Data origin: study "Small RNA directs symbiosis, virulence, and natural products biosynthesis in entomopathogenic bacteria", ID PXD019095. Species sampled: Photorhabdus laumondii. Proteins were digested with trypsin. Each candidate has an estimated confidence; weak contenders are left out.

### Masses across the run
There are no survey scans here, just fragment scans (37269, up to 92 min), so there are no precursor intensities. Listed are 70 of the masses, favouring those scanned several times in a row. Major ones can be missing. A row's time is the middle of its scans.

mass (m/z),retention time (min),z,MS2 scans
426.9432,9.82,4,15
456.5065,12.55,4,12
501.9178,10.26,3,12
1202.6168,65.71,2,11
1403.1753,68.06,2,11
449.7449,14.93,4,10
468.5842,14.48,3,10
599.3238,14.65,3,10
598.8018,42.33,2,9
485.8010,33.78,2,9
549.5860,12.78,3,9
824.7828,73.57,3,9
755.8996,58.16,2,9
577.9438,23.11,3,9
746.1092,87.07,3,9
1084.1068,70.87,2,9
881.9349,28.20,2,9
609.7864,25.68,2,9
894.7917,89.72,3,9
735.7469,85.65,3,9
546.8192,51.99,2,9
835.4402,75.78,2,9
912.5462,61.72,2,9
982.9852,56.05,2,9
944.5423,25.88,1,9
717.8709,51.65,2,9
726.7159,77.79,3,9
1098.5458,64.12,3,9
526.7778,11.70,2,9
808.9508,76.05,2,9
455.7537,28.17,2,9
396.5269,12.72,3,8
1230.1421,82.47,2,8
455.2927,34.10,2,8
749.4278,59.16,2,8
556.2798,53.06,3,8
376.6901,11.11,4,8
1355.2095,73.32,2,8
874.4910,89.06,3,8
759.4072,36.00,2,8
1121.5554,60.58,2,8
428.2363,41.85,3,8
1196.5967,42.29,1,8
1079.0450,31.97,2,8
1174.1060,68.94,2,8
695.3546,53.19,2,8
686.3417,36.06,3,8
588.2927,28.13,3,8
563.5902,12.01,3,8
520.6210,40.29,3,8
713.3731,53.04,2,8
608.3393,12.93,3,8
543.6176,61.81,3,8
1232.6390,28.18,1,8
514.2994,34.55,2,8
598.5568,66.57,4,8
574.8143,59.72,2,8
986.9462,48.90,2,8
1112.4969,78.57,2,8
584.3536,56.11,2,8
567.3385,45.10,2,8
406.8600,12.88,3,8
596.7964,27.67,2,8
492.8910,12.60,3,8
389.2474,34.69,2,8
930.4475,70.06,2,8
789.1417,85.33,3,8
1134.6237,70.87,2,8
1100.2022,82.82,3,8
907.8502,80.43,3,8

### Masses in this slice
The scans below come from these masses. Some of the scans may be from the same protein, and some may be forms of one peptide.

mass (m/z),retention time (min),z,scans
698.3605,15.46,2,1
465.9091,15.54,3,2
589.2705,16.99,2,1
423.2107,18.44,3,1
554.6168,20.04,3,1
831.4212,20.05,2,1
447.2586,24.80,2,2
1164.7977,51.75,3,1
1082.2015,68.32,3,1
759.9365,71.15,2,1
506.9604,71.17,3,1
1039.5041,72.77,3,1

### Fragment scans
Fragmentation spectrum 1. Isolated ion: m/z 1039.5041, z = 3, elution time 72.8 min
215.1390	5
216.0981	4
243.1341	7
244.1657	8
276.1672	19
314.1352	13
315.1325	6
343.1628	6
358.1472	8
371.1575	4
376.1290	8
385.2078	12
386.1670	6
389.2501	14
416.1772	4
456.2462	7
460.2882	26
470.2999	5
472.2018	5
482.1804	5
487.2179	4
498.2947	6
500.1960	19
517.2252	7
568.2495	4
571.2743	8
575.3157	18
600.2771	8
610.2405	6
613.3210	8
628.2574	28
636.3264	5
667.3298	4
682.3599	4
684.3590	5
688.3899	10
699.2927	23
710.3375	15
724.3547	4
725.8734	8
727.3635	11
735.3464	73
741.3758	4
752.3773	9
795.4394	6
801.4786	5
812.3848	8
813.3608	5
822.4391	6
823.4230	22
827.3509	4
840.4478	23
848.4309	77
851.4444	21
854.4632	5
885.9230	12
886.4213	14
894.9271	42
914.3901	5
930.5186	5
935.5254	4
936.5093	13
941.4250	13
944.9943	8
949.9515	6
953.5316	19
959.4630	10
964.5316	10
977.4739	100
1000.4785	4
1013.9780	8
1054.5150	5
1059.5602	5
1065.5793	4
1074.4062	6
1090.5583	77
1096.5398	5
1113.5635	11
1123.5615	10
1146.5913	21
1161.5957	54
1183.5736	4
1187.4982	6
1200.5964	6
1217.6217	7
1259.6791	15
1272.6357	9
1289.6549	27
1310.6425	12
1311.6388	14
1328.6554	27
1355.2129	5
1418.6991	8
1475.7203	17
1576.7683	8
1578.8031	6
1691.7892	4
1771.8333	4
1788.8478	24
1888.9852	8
Candidate peptides:
- LGVDIDNLLC[Carbamidomethyl]SQPDTGEQALEIC[Carbamidomethyl]DALTR (confidence 99%)
Fragment matches:
- y8, 977.4739
- y9, 1090.5583
- y7, 848.4309
- y6, 735.3464
- y10, 1161.5957
- y16^2, 894.9271
- internal PDTGEQ, 628.2574
- b12, 1328.6554
- y11, 1289.6549
- y4, 460.2882
- y16, 1788.8478
- b8, 840.4478
- b8-NH3, 823.4230
- y2, 276.1672
- b9, 953.5316
- internal PDTGE, 500.1960
- y5, 575.3157
- y13, 1475.7203
- b7-NH3, 710.3375
- y16-NH3^2, 886.4213
- y3, 389.2501
- b12-NH3, 1311.6388
- internal PDT, 314.1352
- b9-NH3, 936.5093
- b4, 385.2078
- b12-H2O, 1310.6425
- y16-H2O^2, 885.9230
- b7, 727.3635
- b10, 1113.5635
- y8-H2O, 959.4630
- y11-NH3, 1272.6357
- b6, 613.3210
- y14, 1576.7683
- y12, 1418.6991
- internal C[Carbamidomethyl]SQ, 376.1290
- internal LE, 243.1341
- internal IDNL, 456.2462
- b11, 1200.5964
- b5, 498.2947
- y17-H2O^2, 949.9515
- b8-H2O, 822.4391
- internal GEQA, 386.1670
- internal IDN, 343.1628
- internal GEQ, 315.1325
- b10-NH3, 1096.5398
- y11-H2O^2, 636.3264
- internal LT, 215.1390
- a5, 470.2999
- y16-NH3, 1771.8333
- b9-H2O, 935.5254
- y15, 1691.7892
- internal SQ, 216.0981
- internal PDTG, 371.1575
- b11-NH3, 1183.5736
- internal TGEQ, 416.1772

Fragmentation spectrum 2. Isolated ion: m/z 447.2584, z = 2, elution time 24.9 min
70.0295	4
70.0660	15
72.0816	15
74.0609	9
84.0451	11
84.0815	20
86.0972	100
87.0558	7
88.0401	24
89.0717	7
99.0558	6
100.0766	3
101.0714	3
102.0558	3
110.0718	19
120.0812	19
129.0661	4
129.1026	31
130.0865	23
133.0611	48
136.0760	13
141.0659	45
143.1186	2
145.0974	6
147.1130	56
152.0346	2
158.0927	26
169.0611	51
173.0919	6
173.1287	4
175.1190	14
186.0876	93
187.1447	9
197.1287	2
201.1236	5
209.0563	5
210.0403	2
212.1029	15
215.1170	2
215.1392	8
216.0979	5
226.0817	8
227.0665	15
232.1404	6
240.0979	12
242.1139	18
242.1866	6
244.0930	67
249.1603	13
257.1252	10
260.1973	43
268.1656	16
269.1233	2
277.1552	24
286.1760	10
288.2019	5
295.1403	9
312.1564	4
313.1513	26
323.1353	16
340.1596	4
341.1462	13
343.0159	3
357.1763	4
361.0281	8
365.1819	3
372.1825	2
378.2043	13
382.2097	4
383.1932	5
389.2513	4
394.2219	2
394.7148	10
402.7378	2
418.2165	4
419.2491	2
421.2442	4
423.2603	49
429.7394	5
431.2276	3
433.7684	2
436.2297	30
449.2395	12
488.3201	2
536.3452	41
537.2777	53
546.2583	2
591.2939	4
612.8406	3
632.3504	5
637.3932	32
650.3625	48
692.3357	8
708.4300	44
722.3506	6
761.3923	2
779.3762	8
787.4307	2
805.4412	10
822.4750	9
Candidate peptides:
- ANATIYLK (confidence 99%)
Fragment matches:
- imm(L/I), 86.0972
- b2, 186.0876
- y1, 147.1130
- b2-NH3, 169.0611
- y3, 423.2603
- y6, 708.4300
- y2, 260.1973
- y4, 536.3452
- y5, 637.3932
- y1-H2O, 129.1026
- a2, 158.0927
- internal IY, 277.1552
- y1-NH3, 130.0865
- imm(K-NH3), 84.0815
- internal ATI-H2O, 268.1656
- internal IY-CO, 249.1603
- internal TIY, 378.2043
- imm(Y), 136.0760
- b4-NH3, 341.1462
- internal ATIY, 449.2395
- b3-NH3, 240.0979
- internal ATI, 286.1760
- b3, 257.1252
- y7-NH3, 805.4412
- imm(T), 74.0609
- y7, 822.4750
- internal TI-CO, 187.1447
- internal TI, 215.1392
- imm(N), 87.0558
- internal AT-CO, 145.0974
- internal AT, 173.0919
- y2-H2O, 242.1866
- b4-H2O, 340.1596
- internal TI-H2O, 197.1287
- y7-H2O^2, 402.7378

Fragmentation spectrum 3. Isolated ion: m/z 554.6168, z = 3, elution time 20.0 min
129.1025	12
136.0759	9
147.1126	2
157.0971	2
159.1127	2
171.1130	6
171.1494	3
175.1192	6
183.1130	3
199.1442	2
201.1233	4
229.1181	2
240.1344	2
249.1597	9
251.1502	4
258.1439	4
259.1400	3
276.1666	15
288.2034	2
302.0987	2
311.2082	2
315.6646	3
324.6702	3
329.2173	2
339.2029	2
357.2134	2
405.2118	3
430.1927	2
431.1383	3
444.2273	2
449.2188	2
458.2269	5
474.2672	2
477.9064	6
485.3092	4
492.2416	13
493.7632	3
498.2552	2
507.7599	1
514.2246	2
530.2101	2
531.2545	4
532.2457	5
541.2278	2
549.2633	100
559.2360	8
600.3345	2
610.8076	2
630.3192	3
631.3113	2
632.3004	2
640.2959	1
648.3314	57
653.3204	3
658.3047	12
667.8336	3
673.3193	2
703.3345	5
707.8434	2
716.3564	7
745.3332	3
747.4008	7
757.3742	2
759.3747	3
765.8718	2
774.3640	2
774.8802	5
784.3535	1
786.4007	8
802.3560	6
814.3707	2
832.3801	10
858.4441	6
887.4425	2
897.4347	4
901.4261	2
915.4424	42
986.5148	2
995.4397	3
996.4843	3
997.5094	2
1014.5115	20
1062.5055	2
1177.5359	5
Candidate peptides:
- IGSVKN[Deamidated]GEEVVGSETR (confidence 99%)
Fragment matches:
- y5, 549.2633
- y6, 648.3314
- b9, 915.4424
- b10, 1014.5115
- y2, 276.1666
- y4, 492.2416
- internal VG-CO, 129.1025
- b8, 786.4007
- y7, 747.4008
- y1, 175.1192
- b2, 171.1130
- y15^2, 774.8802
- b9^2, 458.2269
- y11, 1177.5359
- internal EV-CO, 201.1233
- y5-H2O, 531.2545
- b9-H2O, 897.4347
- b3, 258.1439
- b5, 485.3092
- internal VV-CO, 171.1494
- y6-H2O^2, 315.6646
- internal N[Deamidated]GEE, 431.1383
- y3, 405.2118
- y12^2, 653.3204
- y2-NH3, 259.1400
- y6-H2O, 630.3192
- y6^2, 324.6702
- b4-H2O, 339.2029
- b3-H2O, 240.1344
- y15-H2O^2, 765.8718
- internal KN[Deamidated]GE, 430.1927
- internal EV, 229.1181
- b9-H2O^2, 449.2188
- internal VV, 199.1442
- b4, 357.2134
- b6, 600.3345
- a10, 986.5148
- internal VG, 157.0971
- y6-NH3, 631.3113
- y10, 1062.5055
- a9, 887.4425
- a4, 329.2173
- internal N[Deamidated]GE, 302.0987
- b10^2, 507.7599

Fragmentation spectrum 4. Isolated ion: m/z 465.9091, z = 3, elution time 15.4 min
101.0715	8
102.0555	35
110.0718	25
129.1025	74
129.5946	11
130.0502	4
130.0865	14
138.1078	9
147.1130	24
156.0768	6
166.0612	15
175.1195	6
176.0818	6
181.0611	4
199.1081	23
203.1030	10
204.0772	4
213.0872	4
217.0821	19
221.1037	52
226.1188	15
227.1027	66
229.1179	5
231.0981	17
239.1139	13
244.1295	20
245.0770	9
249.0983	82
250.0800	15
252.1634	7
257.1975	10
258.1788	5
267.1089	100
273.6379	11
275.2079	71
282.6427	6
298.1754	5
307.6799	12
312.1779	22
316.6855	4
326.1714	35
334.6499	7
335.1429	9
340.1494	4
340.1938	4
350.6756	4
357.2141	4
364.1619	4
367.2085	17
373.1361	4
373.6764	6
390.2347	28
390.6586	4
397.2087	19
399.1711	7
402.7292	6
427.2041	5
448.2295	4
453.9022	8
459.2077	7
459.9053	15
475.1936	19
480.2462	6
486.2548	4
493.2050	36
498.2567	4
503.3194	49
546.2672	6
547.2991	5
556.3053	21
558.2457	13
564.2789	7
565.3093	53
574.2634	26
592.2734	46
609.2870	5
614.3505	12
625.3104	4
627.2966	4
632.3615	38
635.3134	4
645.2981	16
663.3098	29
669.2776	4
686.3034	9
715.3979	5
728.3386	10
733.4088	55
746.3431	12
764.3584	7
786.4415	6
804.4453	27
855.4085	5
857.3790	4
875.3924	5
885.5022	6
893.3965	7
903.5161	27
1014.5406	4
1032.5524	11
Candidate peptides:
- EHPEVATELDKK (confidence 99%)
Fragment matches:
- b2, 267.1089
- b2-H2O, 249.0983
- y1-H2O, 129.1025
- y2, 275.2079
- internal PE, 227.1027
- y6, 733.4088
- y10^2, 565.3093
- y4, 503.3194
- b5, 592.2734
- y5, 632.3615
- b4, 493.2050
- internal PEV, 326.1714
- a1, 102.0555
- b6, 663.3098
- y3, 390.2347
- y8, 903.5161
- y7, 804.4453
- b5-H2O, 574.2634
- imm(H), 110.0718
- y1, 147.1130
- internal PE-CO, 199.1081
- y10-H2O^2, 556.3053
- internal DK, 244.1295
- b4-H2O, 475.1936
- internal PEVA, 397.2087
- y6^2, 367.2085
- internal TE, 231.0981
- b6-H2O, 645.2981
- p-H2O^3, 459.9053
- y1-NH3, 130.0865
- a2, 239.1139
- y5-H2O, 614.3505
- b7-H2O, 746.3431
- y5-H2O^2, 307.6799
- y2-NH3^2, 129.5946
- y9, 1032.5524
- y2-H2O, 257.1975
- internal TE-CO, 203.1030
- y2^2, 138.1078
- b8, 893.3965
- b7, 764.3584
- y4^2, 252.1634
- a5, 564.2789
- internal TELD, 459.2077
- y8-H2O, 885.5022
- y7^2, 402.7292
- y7-H2O, 786.4415
- b7-H2O^2, 373.6764
- b8-H2O, 875.3924
- y2-NH3, 258.1788
- y6-H2O, 715.3979
- internal EV, 229.1179
- internal LDK, 357.2141
- internal PEVATE, 627.2966
- y5^2, 316.6855
- b11^2, 625.3104
- y9-H2O, 1014.5406
- internal TE-H2O, 213.0872
- a6, 635.3134
- internal PEVAT, 498.2567
- internal ELDK, 486.2548
- b3, 364.1619

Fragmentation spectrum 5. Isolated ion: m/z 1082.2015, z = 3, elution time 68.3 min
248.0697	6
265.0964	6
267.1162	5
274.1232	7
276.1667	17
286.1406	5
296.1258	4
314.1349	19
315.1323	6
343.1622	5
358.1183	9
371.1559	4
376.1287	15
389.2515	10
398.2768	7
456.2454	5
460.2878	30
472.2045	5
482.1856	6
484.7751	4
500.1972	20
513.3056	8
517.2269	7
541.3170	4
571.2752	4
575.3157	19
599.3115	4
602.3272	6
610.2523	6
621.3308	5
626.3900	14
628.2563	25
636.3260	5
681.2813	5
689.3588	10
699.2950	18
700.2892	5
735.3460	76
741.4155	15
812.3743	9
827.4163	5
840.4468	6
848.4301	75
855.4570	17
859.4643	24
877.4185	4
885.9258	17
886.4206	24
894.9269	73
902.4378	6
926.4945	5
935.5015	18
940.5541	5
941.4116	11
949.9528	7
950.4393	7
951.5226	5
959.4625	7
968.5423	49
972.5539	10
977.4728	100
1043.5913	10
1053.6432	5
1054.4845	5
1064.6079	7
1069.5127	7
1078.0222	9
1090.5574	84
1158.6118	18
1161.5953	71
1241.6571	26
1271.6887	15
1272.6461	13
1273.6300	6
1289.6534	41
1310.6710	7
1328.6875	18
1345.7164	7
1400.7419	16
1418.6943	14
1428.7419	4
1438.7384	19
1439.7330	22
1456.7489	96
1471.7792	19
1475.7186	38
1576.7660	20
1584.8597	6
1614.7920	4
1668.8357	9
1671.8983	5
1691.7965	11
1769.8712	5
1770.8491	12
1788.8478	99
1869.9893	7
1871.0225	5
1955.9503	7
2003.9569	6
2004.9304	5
Relative to scan 1, the neutral mass is about 128.09 Da heavier. Shared peaks include that scan's y10, y11, y12, y13, y14, y15, y16 and y16^2. Shifted by that mass: scan 1's b4 to 513.3056 (b5 here), b5 to 626.3900 (b6 here), b6 to 741.4155 (b7 here), b7 to 855.4570 (b8 here), b8 to 968.5423 (b9 here).
Candidate peptides:
- KLGVDIDNLLC[Carbamidomethyl]SQPDTGEQALEIC[Carbamidomethyl]DALTR (confidence 99%)
Fragment matches:
- y8, 977.4728
- y16, 1788.8478
- b13, 1456.7489
- y9, 1090.5574
- y6, 735.3460
- y7, 848.4301
- y16^2, 894.9269
- y10, 1161.5953
- b9, 968.5423
- y11, 1289.6534
- y13, 1475.7186
- y4, 460.2878
- b11, 1241.6571
- internal PDTGEQ, 628.2563
- y16-NH3^2, 886.4206
- b13-NH3, 1439.7330
- internal PDTGE, 500.1972
- y14, 1576.7660
- internal PDT, 314.1349
- b13-H2O, 1438.7384
- y5, 575.3157
- b12, 1328.6875
- y16-H2O^2, 885.9258
- b8, 855.4570
- y2, 276.1667
- internal C[Carbamidomethyl]SQ, 376.1287
- b7, 741.4155
- y12, 1418.6943
- b6, 626.3900
- y16-H2O, 1770.8491
- y15, 1691.7965
- y3, 389.2515
- b15, 1668.8357
- internal C[Carbamidomethyl]SQ-H2O, 358.1183
- b20^2, 1078.0222
- b5, 513.3056
- b4, 398.2768
- y17-H2O^2, 949.9528
- y17-NH3^2, 950.4393
- internal LC[Carbamidomethyl], 274.1232
- b18, 1955.9503
- y8-H2O, 959.4625
- b20-NH3^2, 1069.5127
- b10-NH3, 1064.6079
- b12-H2O, 1310.6710
- internal GEQ, 315.1323
- internal C[Carbamidomethyl]S, 248.0697
- y11-H2O^2, 636.3260
- internal IDN, 343.1622
- b9-NH3, 951.5226
- b16, 1769.8712
- a9, 940.5541
- b11^2, 621.3308
- internal IDNL, 456.2454
- b10^2, 541.3170
- b9^2, 484.7751
- a13, 1428.7419
- internal PDTG, 371.1559
- internal PDT-H2O, 296.1258

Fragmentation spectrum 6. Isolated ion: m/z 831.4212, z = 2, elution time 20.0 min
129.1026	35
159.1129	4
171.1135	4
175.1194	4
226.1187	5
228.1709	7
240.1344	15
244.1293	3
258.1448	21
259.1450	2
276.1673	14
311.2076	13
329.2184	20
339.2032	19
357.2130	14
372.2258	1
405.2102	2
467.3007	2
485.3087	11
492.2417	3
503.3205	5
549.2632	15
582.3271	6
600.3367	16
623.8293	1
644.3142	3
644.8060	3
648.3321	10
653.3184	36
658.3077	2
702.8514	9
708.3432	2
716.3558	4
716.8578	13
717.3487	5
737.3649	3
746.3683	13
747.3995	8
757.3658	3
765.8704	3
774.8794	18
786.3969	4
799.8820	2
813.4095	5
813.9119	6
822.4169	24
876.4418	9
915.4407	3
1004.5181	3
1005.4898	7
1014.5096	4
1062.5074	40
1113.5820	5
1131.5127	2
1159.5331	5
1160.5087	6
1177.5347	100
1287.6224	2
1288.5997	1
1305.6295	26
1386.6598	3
The same neutral mass as scan 3, in a different charge state and at about the same time. Shared peaks include scan 3's y4, y5, y6, y7, y10, y11, y12^2 and y15^2.
Candidate peptides:
- IGSVKN[Deamidated]GEEVVGSETR (confidence 99%)
Fragment matches:
- y11, 1177.5347
- y10, 1062.5074
- y12^2, 653.3184
- y12, 1305.6295
- p-H2O^2, 822.4169
- b3, 258.1448
- a4, 329.2184
- b4-H2O, 339.2032
- y15^2, 774.8794
- b6, 600.3367
- y5, 549.2632
- b3-H2O, 240.1344
- y2, 276.1673
- b4, 357.2130
- y14^2, 746.3683
- b5, 485.3087
- y6, 648.3321
- y8, 876.4418
- y13^2, 702.8514
- y7, 747.3995
- y9, 1005.4898
- internal VK, 228.1709
- y11-NH3, 1160.5087
- b6-H2O, 582.3271
- y11-H2O, 1159.5331
- b11, 1113.5820
- y1, 175.1194
- b10, 1014.5096
- b2, 171.1135
- b8, 786.3969
- y14-H2O^2, 737.3649
- internal KN[Deamidated], 244.1293
- y12-NH3^2, 644.8060
- y12-H2O^2, 644.3142
- y4, 492.2417
- y15-H2O^2, 765.8704
- b9, 915.4407
- y3, 405.2102
- b3 13C, 259.1450
- y12-H2O, 1287.6224
- b5-H2O, 467.3007
- internal GSVK, 372.2258
- y12-NH3, 1288.5997

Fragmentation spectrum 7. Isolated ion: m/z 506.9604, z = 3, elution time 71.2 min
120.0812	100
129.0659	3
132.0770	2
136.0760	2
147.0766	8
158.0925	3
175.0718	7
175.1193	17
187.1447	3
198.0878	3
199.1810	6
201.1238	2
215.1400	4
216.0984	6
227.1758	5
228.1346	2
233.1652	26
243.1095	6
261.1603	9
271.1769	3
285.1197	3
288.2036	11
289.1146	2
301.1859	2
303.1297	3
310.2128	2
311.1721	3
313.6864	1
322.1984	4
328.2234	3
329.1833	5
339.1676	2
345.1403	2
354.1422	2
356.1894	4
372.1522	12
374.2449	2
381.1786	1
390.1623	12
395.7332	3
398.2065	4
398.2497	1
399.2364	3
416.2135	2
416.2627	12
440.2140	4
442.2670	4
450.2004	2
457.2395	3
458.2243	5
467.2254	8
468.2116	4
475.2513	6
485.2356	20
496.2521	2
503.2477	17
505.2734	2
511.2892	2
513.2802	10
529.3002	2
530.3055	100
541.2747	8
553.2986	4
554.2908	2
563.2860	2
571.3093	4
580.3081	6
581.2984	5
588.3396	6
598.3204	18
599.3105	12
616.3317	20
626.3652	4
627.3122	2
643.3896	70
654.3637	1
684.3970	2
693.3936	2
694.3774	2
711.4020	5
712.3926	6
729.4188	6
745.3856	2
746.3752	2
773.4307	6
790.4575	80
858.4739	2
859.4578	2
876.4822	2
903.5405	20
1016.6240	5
Candidate peptides:
- SSNTLLIFINQIR (confidence 99%)
Fragment matches:
- y4, 530.3055
- imm(F), 120.0812
- y6, 790.4575
- y5, 643.3896
- internal IF-CO, 233.1652
- b6, 616.3317
- b5-H2O, 485.2356
- y7, 903.5405
- b6-H2O, 598.3204
- y1, 175.1193
- b5, 503.2477
- b6-NH3, 599.3105
- b4, 390.1623
- b4-H2O, 372.1522
- y3, 416.2627
- y2, 288.2036
- y4-NH3, 513.2802
- internal IF, 261.1603
- a2, 147.0766
- b2, 175.0718
- y6-NH3, 773.4307
- b7-NH3, 712.3926
- internal LL-CO, 199.1810
- internal NT, 216.0984
- internal NQ, 243.1095
- b7, 729.4188
- a6, 588.3396
- a5, 475.2513
- internal LL, 227.1758
- b7-H2O, 711.4020
- internal NTL, 329.1833
- y8, 1016.6240
- internal TL, 215.1400
- internal INQ, 356.1894
- y5-NH3, 626.3652
- internal NTLL, 442.2670
- y5^2, 322.1984
- internal SNT-H2O, 285.1197
- internal SNT, 303.1297
- internal NTL-H2O, 311.1721
- y2-NH3, 271.1769
- y1-NH3, 158.0925
- internal TLL, 328.2234
- y6^2, 395.7332
- internal NT-H2O, 198.0878
- y3-NH3, 399.2364
- internal TL-CO, 187.1447
- b8, 876.4822
- internal IN, 228.1346
- b8-NH3, 859.4578
- internal SNTL, 416.2135
- b3, 289.1146
- internal LIF, 374.2449
- b8-H2O, 858.4739
- internal TLL-H2O, 310.2128
- y3-H2O, 398.2497
- y5-NH3^2, 313.6864

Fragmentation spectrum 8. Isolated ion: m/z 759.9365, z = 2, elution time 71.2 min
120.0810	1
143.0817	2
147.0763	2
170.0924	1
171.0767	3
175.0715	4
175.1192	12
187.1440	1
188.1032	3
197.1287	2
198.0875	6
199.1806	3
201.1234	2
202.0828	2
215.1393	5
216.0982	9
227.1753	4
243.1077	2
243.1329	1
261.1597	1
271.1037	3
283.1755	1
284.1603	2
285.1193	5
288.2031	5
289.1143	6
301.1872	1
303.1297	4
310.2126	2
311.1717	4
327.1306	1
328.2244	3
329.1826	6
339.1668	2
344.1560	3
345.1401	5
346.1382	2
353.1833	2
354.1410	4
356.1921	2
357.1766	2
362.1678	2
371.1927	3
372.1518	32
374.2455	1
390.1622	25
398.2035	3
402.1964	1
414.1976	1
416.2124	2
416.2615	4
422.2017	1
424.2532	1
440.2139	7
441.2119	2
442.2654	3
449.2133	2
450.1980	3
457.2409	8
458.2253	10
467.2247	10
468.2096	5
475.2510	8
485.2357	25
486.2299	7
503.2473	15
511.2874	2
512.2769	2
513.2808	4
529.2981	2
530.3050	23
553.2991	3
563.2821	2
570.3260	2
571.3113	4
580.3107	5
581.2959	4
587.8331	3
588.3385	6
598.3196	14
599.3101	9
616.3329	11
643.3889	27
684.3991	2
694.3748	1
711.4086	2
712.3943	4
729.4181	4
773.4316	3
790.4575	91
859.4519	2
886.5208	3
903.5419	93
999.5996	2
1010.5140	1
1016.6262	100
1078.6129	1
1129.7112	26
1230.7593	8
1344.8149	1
The same neutral mass as scan 7, in a different charge state and at about the same time. The peaks in common include scan 7's y1, y2, y3, y4, y5, y6, y7 and y8.
Candidate peptides:
- SSNTLLIFINQIR (confidence 99%)
Fragment matches:
- y8, 1016.6262
- y7, 903.5419
- y6, 790.4575
- b4-H2O, 372.1518
- y5, 643.3889
- y9, 1129.7112
- b4, 390.1622
- b5-H2O, 485.2357
- y4, 530.3050
- b5, 503.2473
- b6-H2O, 598.3196
- y1, 175.1192
- b6, 616.3329
- internal NT, 216.0982
- b6-NH3, 599.3101
- a5, 475.2510
- y10, 1230.7593
- internal NT-H2O, 198.0875
- b3, 289.1143
- a6, 588.3385
- internal NTL, 329.1826
- y2, 288.2031
- internal SNT-H2O, 285.1193
- internal TL, 215.1393
- b7-NH3, 712.3943
- internal NTL-H2O, 311.1717
- y3, 416.2615
- b2, 175.0715
- internal SNT, 303.1297
- internal LL, 227.1753
- y4-NH3, 513.2808
- b7, 729.4181
- internal NTLL, 442.2654
- b3-H2O, 271.1037
- internal LL-CO, 199.1806
- y6-NH3, 773.4316
- internal NT-CO, 188.1032
- internal TLL, 328.2244
- y7-NH3, 886.5208
- internal NQ, 243.1077
- y8-NH3, 999.5996
- internal TL-H2O, 197.1287
- internal INQ, 356.1921
- a2, 147.0763
- b7-H2O, 711.4086
- a4, 362.1678
- internal SN, 202.0828
- internal SNTL, 416.2124
- b8-NH3, 859.4519
- internal TLL-H2O, 310.2126
- imm(F), 120.0810
- internal LIF, 374.2455
- internal TL-CO, 187.1440
- internal IF, 261.1597

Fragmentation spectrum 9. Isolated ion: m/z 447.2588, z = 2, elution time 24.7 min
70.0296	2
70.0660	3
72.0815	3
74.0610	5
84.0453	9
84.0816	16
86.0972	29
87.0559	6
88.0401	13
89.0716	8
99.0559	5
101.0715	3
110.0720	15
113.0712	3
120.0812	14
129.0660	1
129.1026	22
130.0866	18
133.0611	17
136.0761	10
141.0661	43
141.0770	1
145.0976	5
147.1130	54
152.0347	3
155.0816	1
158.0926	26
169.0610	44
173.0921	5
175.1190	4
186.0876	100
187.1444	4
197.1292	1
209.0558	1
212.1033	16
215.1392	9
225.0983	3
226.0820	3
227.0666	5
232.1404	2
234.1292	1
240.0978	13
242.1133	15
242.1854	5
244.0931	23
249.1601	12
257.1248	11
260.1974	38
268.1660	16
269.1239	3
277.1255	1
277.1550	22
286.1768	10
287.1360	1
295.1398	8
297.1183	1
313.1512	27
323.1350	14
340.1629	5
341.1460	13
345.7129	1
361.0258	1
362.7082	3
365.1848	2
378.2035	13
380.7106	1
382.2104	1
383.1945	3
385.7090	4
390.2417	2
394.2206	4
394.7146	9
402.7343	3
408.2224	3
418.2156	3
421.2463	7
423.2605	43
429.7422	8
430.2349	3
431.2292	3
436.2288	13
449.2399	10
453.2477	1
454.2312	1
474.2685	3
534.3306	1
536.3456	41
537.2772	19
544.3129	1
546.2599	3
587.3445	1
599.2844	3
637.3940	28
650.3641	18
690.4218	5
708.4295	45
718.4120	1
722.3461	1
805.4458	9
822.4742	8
Same precursor as scan 2 and at about the same time. Shared peaks include that scan's b3, y1, y2, y3, y4, y5, y6 and y7.
Candidate peptides:
- ANATIYLK (confidence 99%)
Fragment matches:
- b2, 186.0876
- y1, 147.1130
- y6, 708.4295
- b2-NH3, 169.0610
- y3, 423.2605
- y4, 536.3456
- y2, 260.1974
- imm(L/I), 86.0972
- y5, 637.3940
- a2, 158.0926
- internal IY, 277.1550
- y1-H2O, 129.1026
- y1-NH3, 130.0866
- internal ATI-H2O, 268.1660
- imm(K-NH3), 84.0816
- internal TIY, 378.2035
- b4-NH3, 341.1460
- b3-NH3, 240.0978
- internal IY-CO, 249.1601
- b3, 257.1248
- imm(Y), 136.0761
- internal ATI, 286.1768
- internal ATIY, 449.2399
- y7-NH3, 805.4458
- internal TI, 215.1392
- y7, 822.4742
- imm(N), 87.0559
- internal AT-CO, 145.0976
- internal AT, 173.0921
- imm(T), 74.0610
- b4-H2O, 340.1629
- y2-H2O, 242.1854
- y6-H2O, 690.4218
- internal TI-CO, 187.1444
- y7-H2O^2, 402.7343
- internal NAT-H2O, 269.1239
- internal IYL, 390.2417
- b5-NH3, 454.2312
- y6-H2O^2, 345.7129
- internal AT-H2O, 155.0816
- b5-H2O, 453.2477
- internal TI-H2O, 197.1292
- internal NAT, 287.1360

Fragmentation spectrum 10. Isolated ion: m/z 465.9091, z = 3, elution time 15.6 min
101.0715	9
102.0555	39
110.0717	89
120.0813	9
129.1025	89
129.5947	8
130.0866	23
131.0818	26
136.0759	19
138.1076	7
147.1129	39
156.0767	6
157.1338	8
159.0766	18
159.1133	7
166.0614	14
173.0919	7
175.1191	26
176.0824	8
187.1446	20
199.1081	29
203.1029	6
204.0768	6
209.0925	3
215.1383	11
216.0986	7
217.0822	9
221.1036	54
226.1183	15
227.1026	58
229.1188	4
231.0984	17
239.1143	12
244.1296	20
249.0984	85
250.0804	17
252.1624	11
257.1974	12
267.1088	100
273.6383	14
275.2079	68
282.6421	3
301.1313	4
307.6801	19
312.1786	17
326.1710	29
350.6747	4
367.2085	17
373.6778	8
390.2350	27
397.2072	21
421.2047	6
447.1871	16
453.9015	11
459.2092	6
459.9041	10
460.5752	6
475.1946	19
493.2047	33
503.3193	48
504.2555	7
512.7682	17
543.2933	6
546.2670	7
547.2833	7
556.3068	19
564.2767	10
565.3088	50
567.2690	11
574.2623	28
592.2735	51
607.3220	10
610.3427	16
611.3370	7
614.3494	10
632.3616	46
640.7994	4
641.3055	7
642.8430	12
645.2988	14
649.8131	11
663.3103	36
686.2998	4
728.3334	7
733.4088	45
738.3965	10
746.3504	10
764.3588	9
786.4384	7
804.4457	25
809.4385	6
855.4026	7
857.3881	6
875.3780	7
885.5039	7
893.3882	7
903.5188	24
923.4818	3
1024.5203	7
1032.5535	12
The same precursor as scan 4 and at about the same time. The peaks in common include that scan's y4^2, y5, y6, y6^2, y7, y8, y9 and y10^2.
Candidate peptides:
- EHPEVATELDKK (confidence 99%)
Fragment matches:
- b2, 267.1088
- y1-H2O, 129.1025
- imm(H), 110.0717
- b2-H2O, 249.0984
- y2, 275.2079
- internal PE, 227.1026
- b5, 592.2735
- y10^2, 565.3088
- y4, 503.3193
- y5, 632.3616
- y6, 733.4088
- y1, 147.1129
- a1, 102.0555
- b6, 663.3103
- b4, 493.2047
- internal PEV, 326.1710
- internal PE-CO, 199.1081
- b5-H2O, 574.2623
- y3, 390.2350
- y7, 804.4457
- y8, 903.5188
- y1-NH3, 130.0866
- internal PEVA, 397.2072
- internal DK, 244.1296
- y10-H2O^2, 556.3068
- b4-H2O, 475.1946
- y5-H2O^2, 307.6801
- internal TE, 231.0984
- y6^2, 367.2085
- b6-H2O, 645.2988
- a2, 239.1143
- y2-H2O, 257.1974
- y9, 1032.5535
- y4^2, 252.1624
- y5-H2O, 614.3494
- a5, 564.2767
- b7-H2O, 746.3504
- p-H2O^3, 459.9041
- b7, 764.3588
- y2-NH3^2, 129.5947
- b7-H2O^2, 373.6778
- internal AT, 173.0919
- y7-H2O, 786.4384
- y8-H2O, 885.5039
- y2^2, 138.1076
- internal TE-CO, 203.1029
- internal TELD, 459.2092
- internal EV, 229.1188
- internal PE-H2O, 209.0925

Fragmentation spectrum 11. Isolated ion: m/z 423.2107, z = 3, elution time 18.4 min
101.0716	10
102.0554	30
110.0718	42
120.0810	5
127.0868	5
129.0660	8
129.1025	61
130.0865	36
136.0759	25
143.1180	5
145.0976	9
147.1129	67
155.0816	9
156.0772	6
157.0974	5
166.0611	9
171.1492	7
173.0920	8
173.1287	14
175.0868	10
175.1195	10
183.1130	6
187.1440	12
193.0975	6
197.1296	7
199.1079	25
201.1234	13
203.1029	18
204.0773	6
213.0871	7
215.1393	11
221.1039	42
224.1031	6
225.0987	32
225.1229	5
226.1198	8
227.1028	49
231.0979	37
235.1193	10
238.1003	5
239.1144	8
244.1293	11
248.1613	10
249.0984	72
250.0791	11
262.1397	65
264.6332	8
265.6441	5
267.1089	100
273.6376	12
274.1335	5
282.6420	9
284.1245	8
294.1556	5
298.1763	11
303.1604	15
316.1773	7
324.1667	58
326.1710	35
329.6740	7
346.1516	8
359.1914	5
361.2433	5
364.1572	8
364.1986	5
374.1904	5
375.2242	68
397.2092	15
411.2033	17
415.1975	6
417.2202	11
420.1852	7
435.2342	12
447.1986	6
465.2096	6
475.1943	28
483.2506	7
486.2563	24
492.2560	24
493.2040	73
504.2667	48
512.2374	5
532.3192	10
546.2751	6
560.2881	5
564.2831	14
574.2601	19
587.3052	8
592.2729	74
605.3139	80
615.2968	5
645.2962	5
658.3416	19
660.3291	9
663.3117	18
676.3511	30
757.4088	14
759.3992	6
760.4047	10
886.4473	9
Compared with scan 4, the neutral mass is about 128.10 Da lighter. Shared peaks include scan 4's b2, b3, b4, b5, b6 and y1. Shifted by that mass, divided by the ion's charge: scan 4's y3 to 262.1397 (y2 here), y4 to 375.2242 (y3 here), y5 to 504.2667 (y4 here), y6 to 605.3139 (y5 here), y6^2 to 303.1604 (y5^2 here).
Candidate peptides:
- EHPEVATELDK (confidence 99%)
Fragment matches:
- b2, 267.1089
- y5, 605.3139
- b5, 592.2729
- b4, 493.2040
- b2-H2O, 249.0984
- y3, 375.2242
- y1, 147.1129
- y2, 262.1397
- y1-H2O, 129.1025
- internal PE, 227.1028
- y4, 504.2667
- imm(H), 110.0718
- internal TE, 231.0979
- y1-NH3, 130.0865
- internal PEV, 326.1710
- y6, 676.3511
- a1, 102.0554
- b4-H2O, 475.1943
- internal PE-CO, 199.1079
- y4-H2O, 486.2563
- y9-H2O^2, 492.2560
- y6-H2O, 658.3416
- b5-H2O, 574.2601
- internal TE-CO, 203.1029
- b6, 663.3117
- y5^2, 303.1604
- internal PEVA, 397.2092
- y7-H2O, 757.4088
- a5, 564.2831
- y2-H2O, 244.1293
- internal HP, 235.1193
- internal AT-CO, 145.0976
- y8-H2O, 886.4473
- internal AT-H2O, 155.0816
- internal AT, 173.0920
- a2, 239.1144
- b3-H2O, 346.1516
- y5-H2O, 587.3052
- b3, 364.1572
- y6-H2O^2, 329.6740
- internal TE-H2O, 213.0871
- a4, 465.2096
- b8^2, 447.1986
- b4-H2O^2, 238.1003
- y5-H2O^2, 294.1556
- b6-H2O, 645.2962

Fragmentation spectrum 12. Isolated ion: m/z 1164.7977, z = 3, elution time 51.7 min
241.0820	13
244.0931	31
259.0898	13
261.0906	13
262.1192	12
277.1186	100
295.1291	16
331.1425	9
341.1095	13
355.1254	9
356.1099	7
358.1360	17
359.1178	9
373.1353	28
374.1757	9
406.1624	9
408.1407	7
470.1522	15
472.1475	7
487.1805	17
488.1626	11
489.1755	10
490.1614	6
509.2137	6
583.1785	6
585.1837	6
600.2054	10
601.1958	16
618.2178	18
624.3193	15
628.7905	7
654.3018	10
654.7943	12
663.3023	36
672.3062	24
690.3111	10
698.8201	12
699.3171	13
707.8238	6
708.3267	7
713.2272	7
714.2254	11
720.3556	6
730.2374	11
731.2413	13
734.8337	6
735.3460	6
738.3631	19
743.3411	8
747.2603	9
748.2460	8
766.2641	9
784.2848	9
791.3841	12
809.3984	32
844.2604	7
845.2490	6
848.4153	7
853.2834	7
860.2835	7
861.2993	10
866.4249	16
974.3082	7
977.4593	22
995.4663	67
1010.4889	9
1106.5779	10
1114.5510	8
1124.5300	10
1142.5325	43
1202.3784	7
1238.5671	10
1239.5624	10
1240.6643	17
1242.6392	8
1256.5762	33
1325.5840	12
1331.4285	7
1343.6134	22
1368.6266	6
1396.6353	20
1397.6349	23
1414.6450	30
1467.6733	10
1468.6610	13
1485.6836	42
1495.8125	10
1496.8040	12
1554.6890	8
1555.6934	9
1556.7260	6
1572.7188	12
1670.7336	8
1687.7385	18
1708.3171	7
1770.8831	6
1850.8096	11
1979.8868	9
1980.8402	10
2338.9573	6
Candidate peptides:
- EMLLHNAGEFNSAASDYEDNENEEMNNEEF (confidence 99%)
Fragment matches:
- y2-H2O, 277.1186
- b9, 995.4663
- b10, 1142.5325
- b14, 1485.6836
- b12-H2O^2, 663.3023
- b11, 1256.5762
- b7, 809.3984
- internal NE, 244.0931
- b13, 1414.6450
- internal ENE, 373.1353
- b12^2, 672.3062
- b13-NH3, 1397.6349
- b9-H2O, 977.4593
- b12, 1343.6134
- b13-H2O, 1396.6353
- b6, 738.3631
- b16, 1687.7385
- internal NEN, 358.1360
- internal NENE, 487.1805
- b8, 866.4249
- y2, 295.1291
- b5, 624.3193
- b14-NH3, 1468.6610
- internal EE-H2O, 241.0820
- b13-NH3^2, 699.3171
- internal EDN-H2O, 341.1095
- internal EE, 259.0898
- b2, 261.0906
- b12-H2O, 1325.5840
- b13-H2O^2, 698.8201
- internal FN, 262.1192
- b7-H2O, 791.3841
- b15, 1572.7188
- b17, 1850.8096
- internal EDNE, 488.1626
- b11-NH3, 1239.5624
- internal EMNN, 489.1755
- b14-H2O, 1467.6733
- b10-H2O, 1124.5300
- b11-H2O, 1238.5671
- y3-H2O, 406.1624
- y6-NH3, 766.2641
- b15-NH3, 1555.6934
- internal EDN, 359.1178
- internal ENE-H2O, 355.1254
- b3, 374.1757
- b15-H2O, 1554.6890
- a10, 1114.5510
- b16-NH3, 1670.7336
- b14^2, 743.3411
- b8-H2O, 848.4153
- b11^2, 628.7905
- internal DYE, 408.1407
- b13^2 13C, 708.3267
- b14-NH3^2, 734.8337
- b6-H2O, 720.3556
- b13^2, 707.8238
- b14-NH3^2 13C, 735.3460

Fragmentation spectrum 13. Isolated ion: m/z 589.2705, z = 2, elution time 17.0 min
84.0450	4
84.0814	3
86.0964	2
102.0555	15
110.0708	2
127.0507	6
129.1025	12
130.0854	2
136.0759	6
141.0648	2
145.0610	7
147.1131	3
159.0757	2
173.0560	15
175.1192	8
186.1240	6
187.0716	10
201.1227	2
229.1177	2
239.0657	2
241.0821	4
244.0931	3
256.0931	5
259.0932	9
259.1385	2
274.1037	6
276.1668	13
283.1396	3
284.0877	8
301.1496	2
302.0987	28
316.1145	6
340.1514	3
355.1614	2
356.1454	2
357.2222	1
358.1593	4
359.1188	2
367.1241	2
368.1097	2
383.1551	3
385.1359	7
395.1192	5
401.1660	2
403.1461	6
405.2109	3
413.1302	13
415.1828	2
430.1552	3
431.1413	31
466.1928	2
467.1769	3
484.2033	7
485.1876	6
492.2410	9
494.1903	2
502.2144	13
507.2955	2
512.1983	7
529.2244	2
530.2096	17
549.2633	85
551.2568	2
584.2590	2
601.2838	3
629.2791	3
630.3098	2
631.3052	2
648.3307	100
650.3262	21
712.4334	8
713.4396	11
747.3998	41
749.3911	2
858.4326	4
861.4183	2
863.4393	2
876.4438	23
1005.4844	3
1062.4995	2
Against scan 6, the neutral mass is about 484.30 Da lighter. Shared peaks include scan 6's y3, y4, y5, y6, y7, y8, y9 and y10. Moved by the same mass: that scan's b8 to 302.0987 (b3 here), b9 to 431.1413 (b4 here), b10 to 530.2096 (b5 here), b11 to 629.2791 (b6 here).
Candidate peptides:
- N[Deamidated]GEEVVGSETR (confidence 99%)
Fragment matches:
- y6, 648.3307
- y5, 549.2633
- y7, 747.3998
- b4, 431.1413
- b3, 302.0987
- y8, 876.4438
- b5, 530.2096
- b2, 173.0560
- imm(E), 102.0555
- y2, 276.1668
- a5, 502.2144
- b4-H2O, 413.1302
- internal GE, 187.0716
- y4, 492.2410
- internal EE, 259.0932
- b3-H2O, 284.0877
- y1, 175.1192
- b5-H2O, 512.1983
- a2, 145.0610
- a3, 274.1037
- a4, 403.1461
- internal GEE, 316.1145
- internal EE-H2O, 241.0821
- y8-H2O, 858.4326
- internal EEV, 358.1593
- imm(E-H2O), 84.0450
- y3, 405.2109
- internal EEV-H2O, 340.1514
- b6, 629.2791
- a6, 601.2838
- y9, 1005.4844
- y6-NH3, 631.3052
- internal EV-CO, 201.1227
- internal GE-CO, 159.0757
- internal GEEV, 415.1828
- y2-NH3, 259.1385
- y10, 1062.4995
- internal EV, 229.1177

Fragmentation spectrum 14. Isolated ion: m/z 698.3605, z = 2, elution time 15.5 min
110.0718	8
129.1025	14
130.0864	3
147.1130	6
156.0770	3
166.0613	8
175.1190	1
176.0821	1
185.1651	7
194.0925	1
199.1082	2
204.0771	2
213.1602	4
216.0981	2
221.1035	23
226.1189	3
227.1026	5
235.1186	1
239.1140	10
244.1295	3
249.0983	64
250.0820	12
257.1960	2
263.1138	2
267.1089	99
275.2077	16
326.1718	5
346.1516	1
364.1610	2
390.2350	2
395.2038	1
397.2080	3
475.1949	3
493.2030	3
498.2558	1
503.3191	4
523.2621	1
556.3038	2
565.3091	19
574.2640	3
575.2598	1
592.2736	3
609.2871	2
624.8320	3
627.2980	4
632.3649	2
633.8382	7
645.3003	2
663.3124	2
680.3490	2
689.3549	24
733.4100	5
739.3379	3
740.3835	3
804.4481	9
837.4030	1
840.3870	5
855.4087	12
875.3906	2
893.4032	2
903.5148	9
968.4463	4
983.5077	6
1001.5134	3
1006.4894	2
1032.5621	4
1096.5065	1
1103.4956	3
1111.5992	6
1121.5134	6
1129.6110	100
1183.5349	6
Same neutral mass as scan 4, at another charge and at about the same time. Recurring here: that scan's y3, y4, y5, y6, y7, y8, y9 and y10^2.
Candidate peptides:
- EHPEVATELDKK (confidence 99%)
Fragment matches:
- y10, 1129.6110
- b2, 267.1089
- b2-H2O, 249.0983
- p-H2O^2, 689.3549
- y10^2, 565.3091
- y2, 275.2077
- y1-H2O, 129.1025
- a2, 239.1140
- y7, 804.4481
- y8, 903.5148
- imm(H), 110.0718
- y11^2, 633.8382
- y10-H2O, 1111.5992
- y1, 147.1130
- b10, 1121.5134
- internal PEV, 326.1718
- y6, 733.4100
- internal PE, 227.1026
- y9, 1032.5621
- y4, 503.3191
- internal PEVATE, 627.2980
- internal DK, 244.1295
- b5-H2O, 574.2640
- b4-H2O, 475.1949
- b10-H2O, 1103.4956
- y11-H2O^2, 624.8320
- b5, 592.2736
- b4, 493.2030
- y1-NH3, 130.0864
- internal PEVA, 397.2080
- y5, 632.3649
- b8, 893.4032
- y2-H2O, 257.1960
- y3, 390.2350
- b8-H2O, 875.3906
- b3, 364.1610
- y10-H2O^2, 556.3038
- internal PE-CO, 199.1082
- b6-H2O, 645.3003
- b6, 663.3124
- b9, 1006.4894
- b3-H2O, 346.1516
- internal PEVAT, 498.2558
- b5-H2O 13C, 575.2598
- internal HP, 235.1186

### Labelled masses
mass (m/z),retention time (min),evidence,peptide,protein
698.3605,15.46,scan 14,EHPEVATELDKK,recA
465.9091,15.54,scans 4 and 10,EHPEVATELDKK,recA
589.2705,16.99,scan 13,N[Deamidated]GEEVVGSETR,recA
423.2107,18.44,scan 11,EHPEVATELDK,recA
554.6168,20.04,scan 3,IGSVKN[Deamidated]GEEVVGSETR,recA
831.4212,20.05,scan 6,IGSVKN[Deamidated]GEEVVGSETR,recA
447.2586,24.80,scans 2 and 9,ANATIYLK,recA
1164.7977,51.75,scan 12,EMLLHNAGEFNSAASDYEDNENEEMNNEEF,recA
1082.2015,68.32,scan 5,KLGVDIDNLLC[Carbamidomethyl]SQPDTGEQALEIC[Carbamidomethyl]DALTR,recA
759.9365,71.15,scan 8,SSNTLLIFINQIR,recA
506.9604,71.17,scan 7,SSNTLLIFINQIR,recA
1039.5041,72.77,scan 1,LGVDIDNLLC[Carbamidomethyl]SQPDTGEQALEIC[Carbamidomethyl]DALTR,recA

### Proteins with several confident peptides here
- Scans 1, 2, 3, 4, 5, 6, 7, 8, 9, 10, 11, 12, 13 and 14: 9 peptides of Protein RecA (recA, Q7N7A6). These scans cover residues 107-135, 185-197, 229-244, 304-323 and 326-355 of its 355 residues.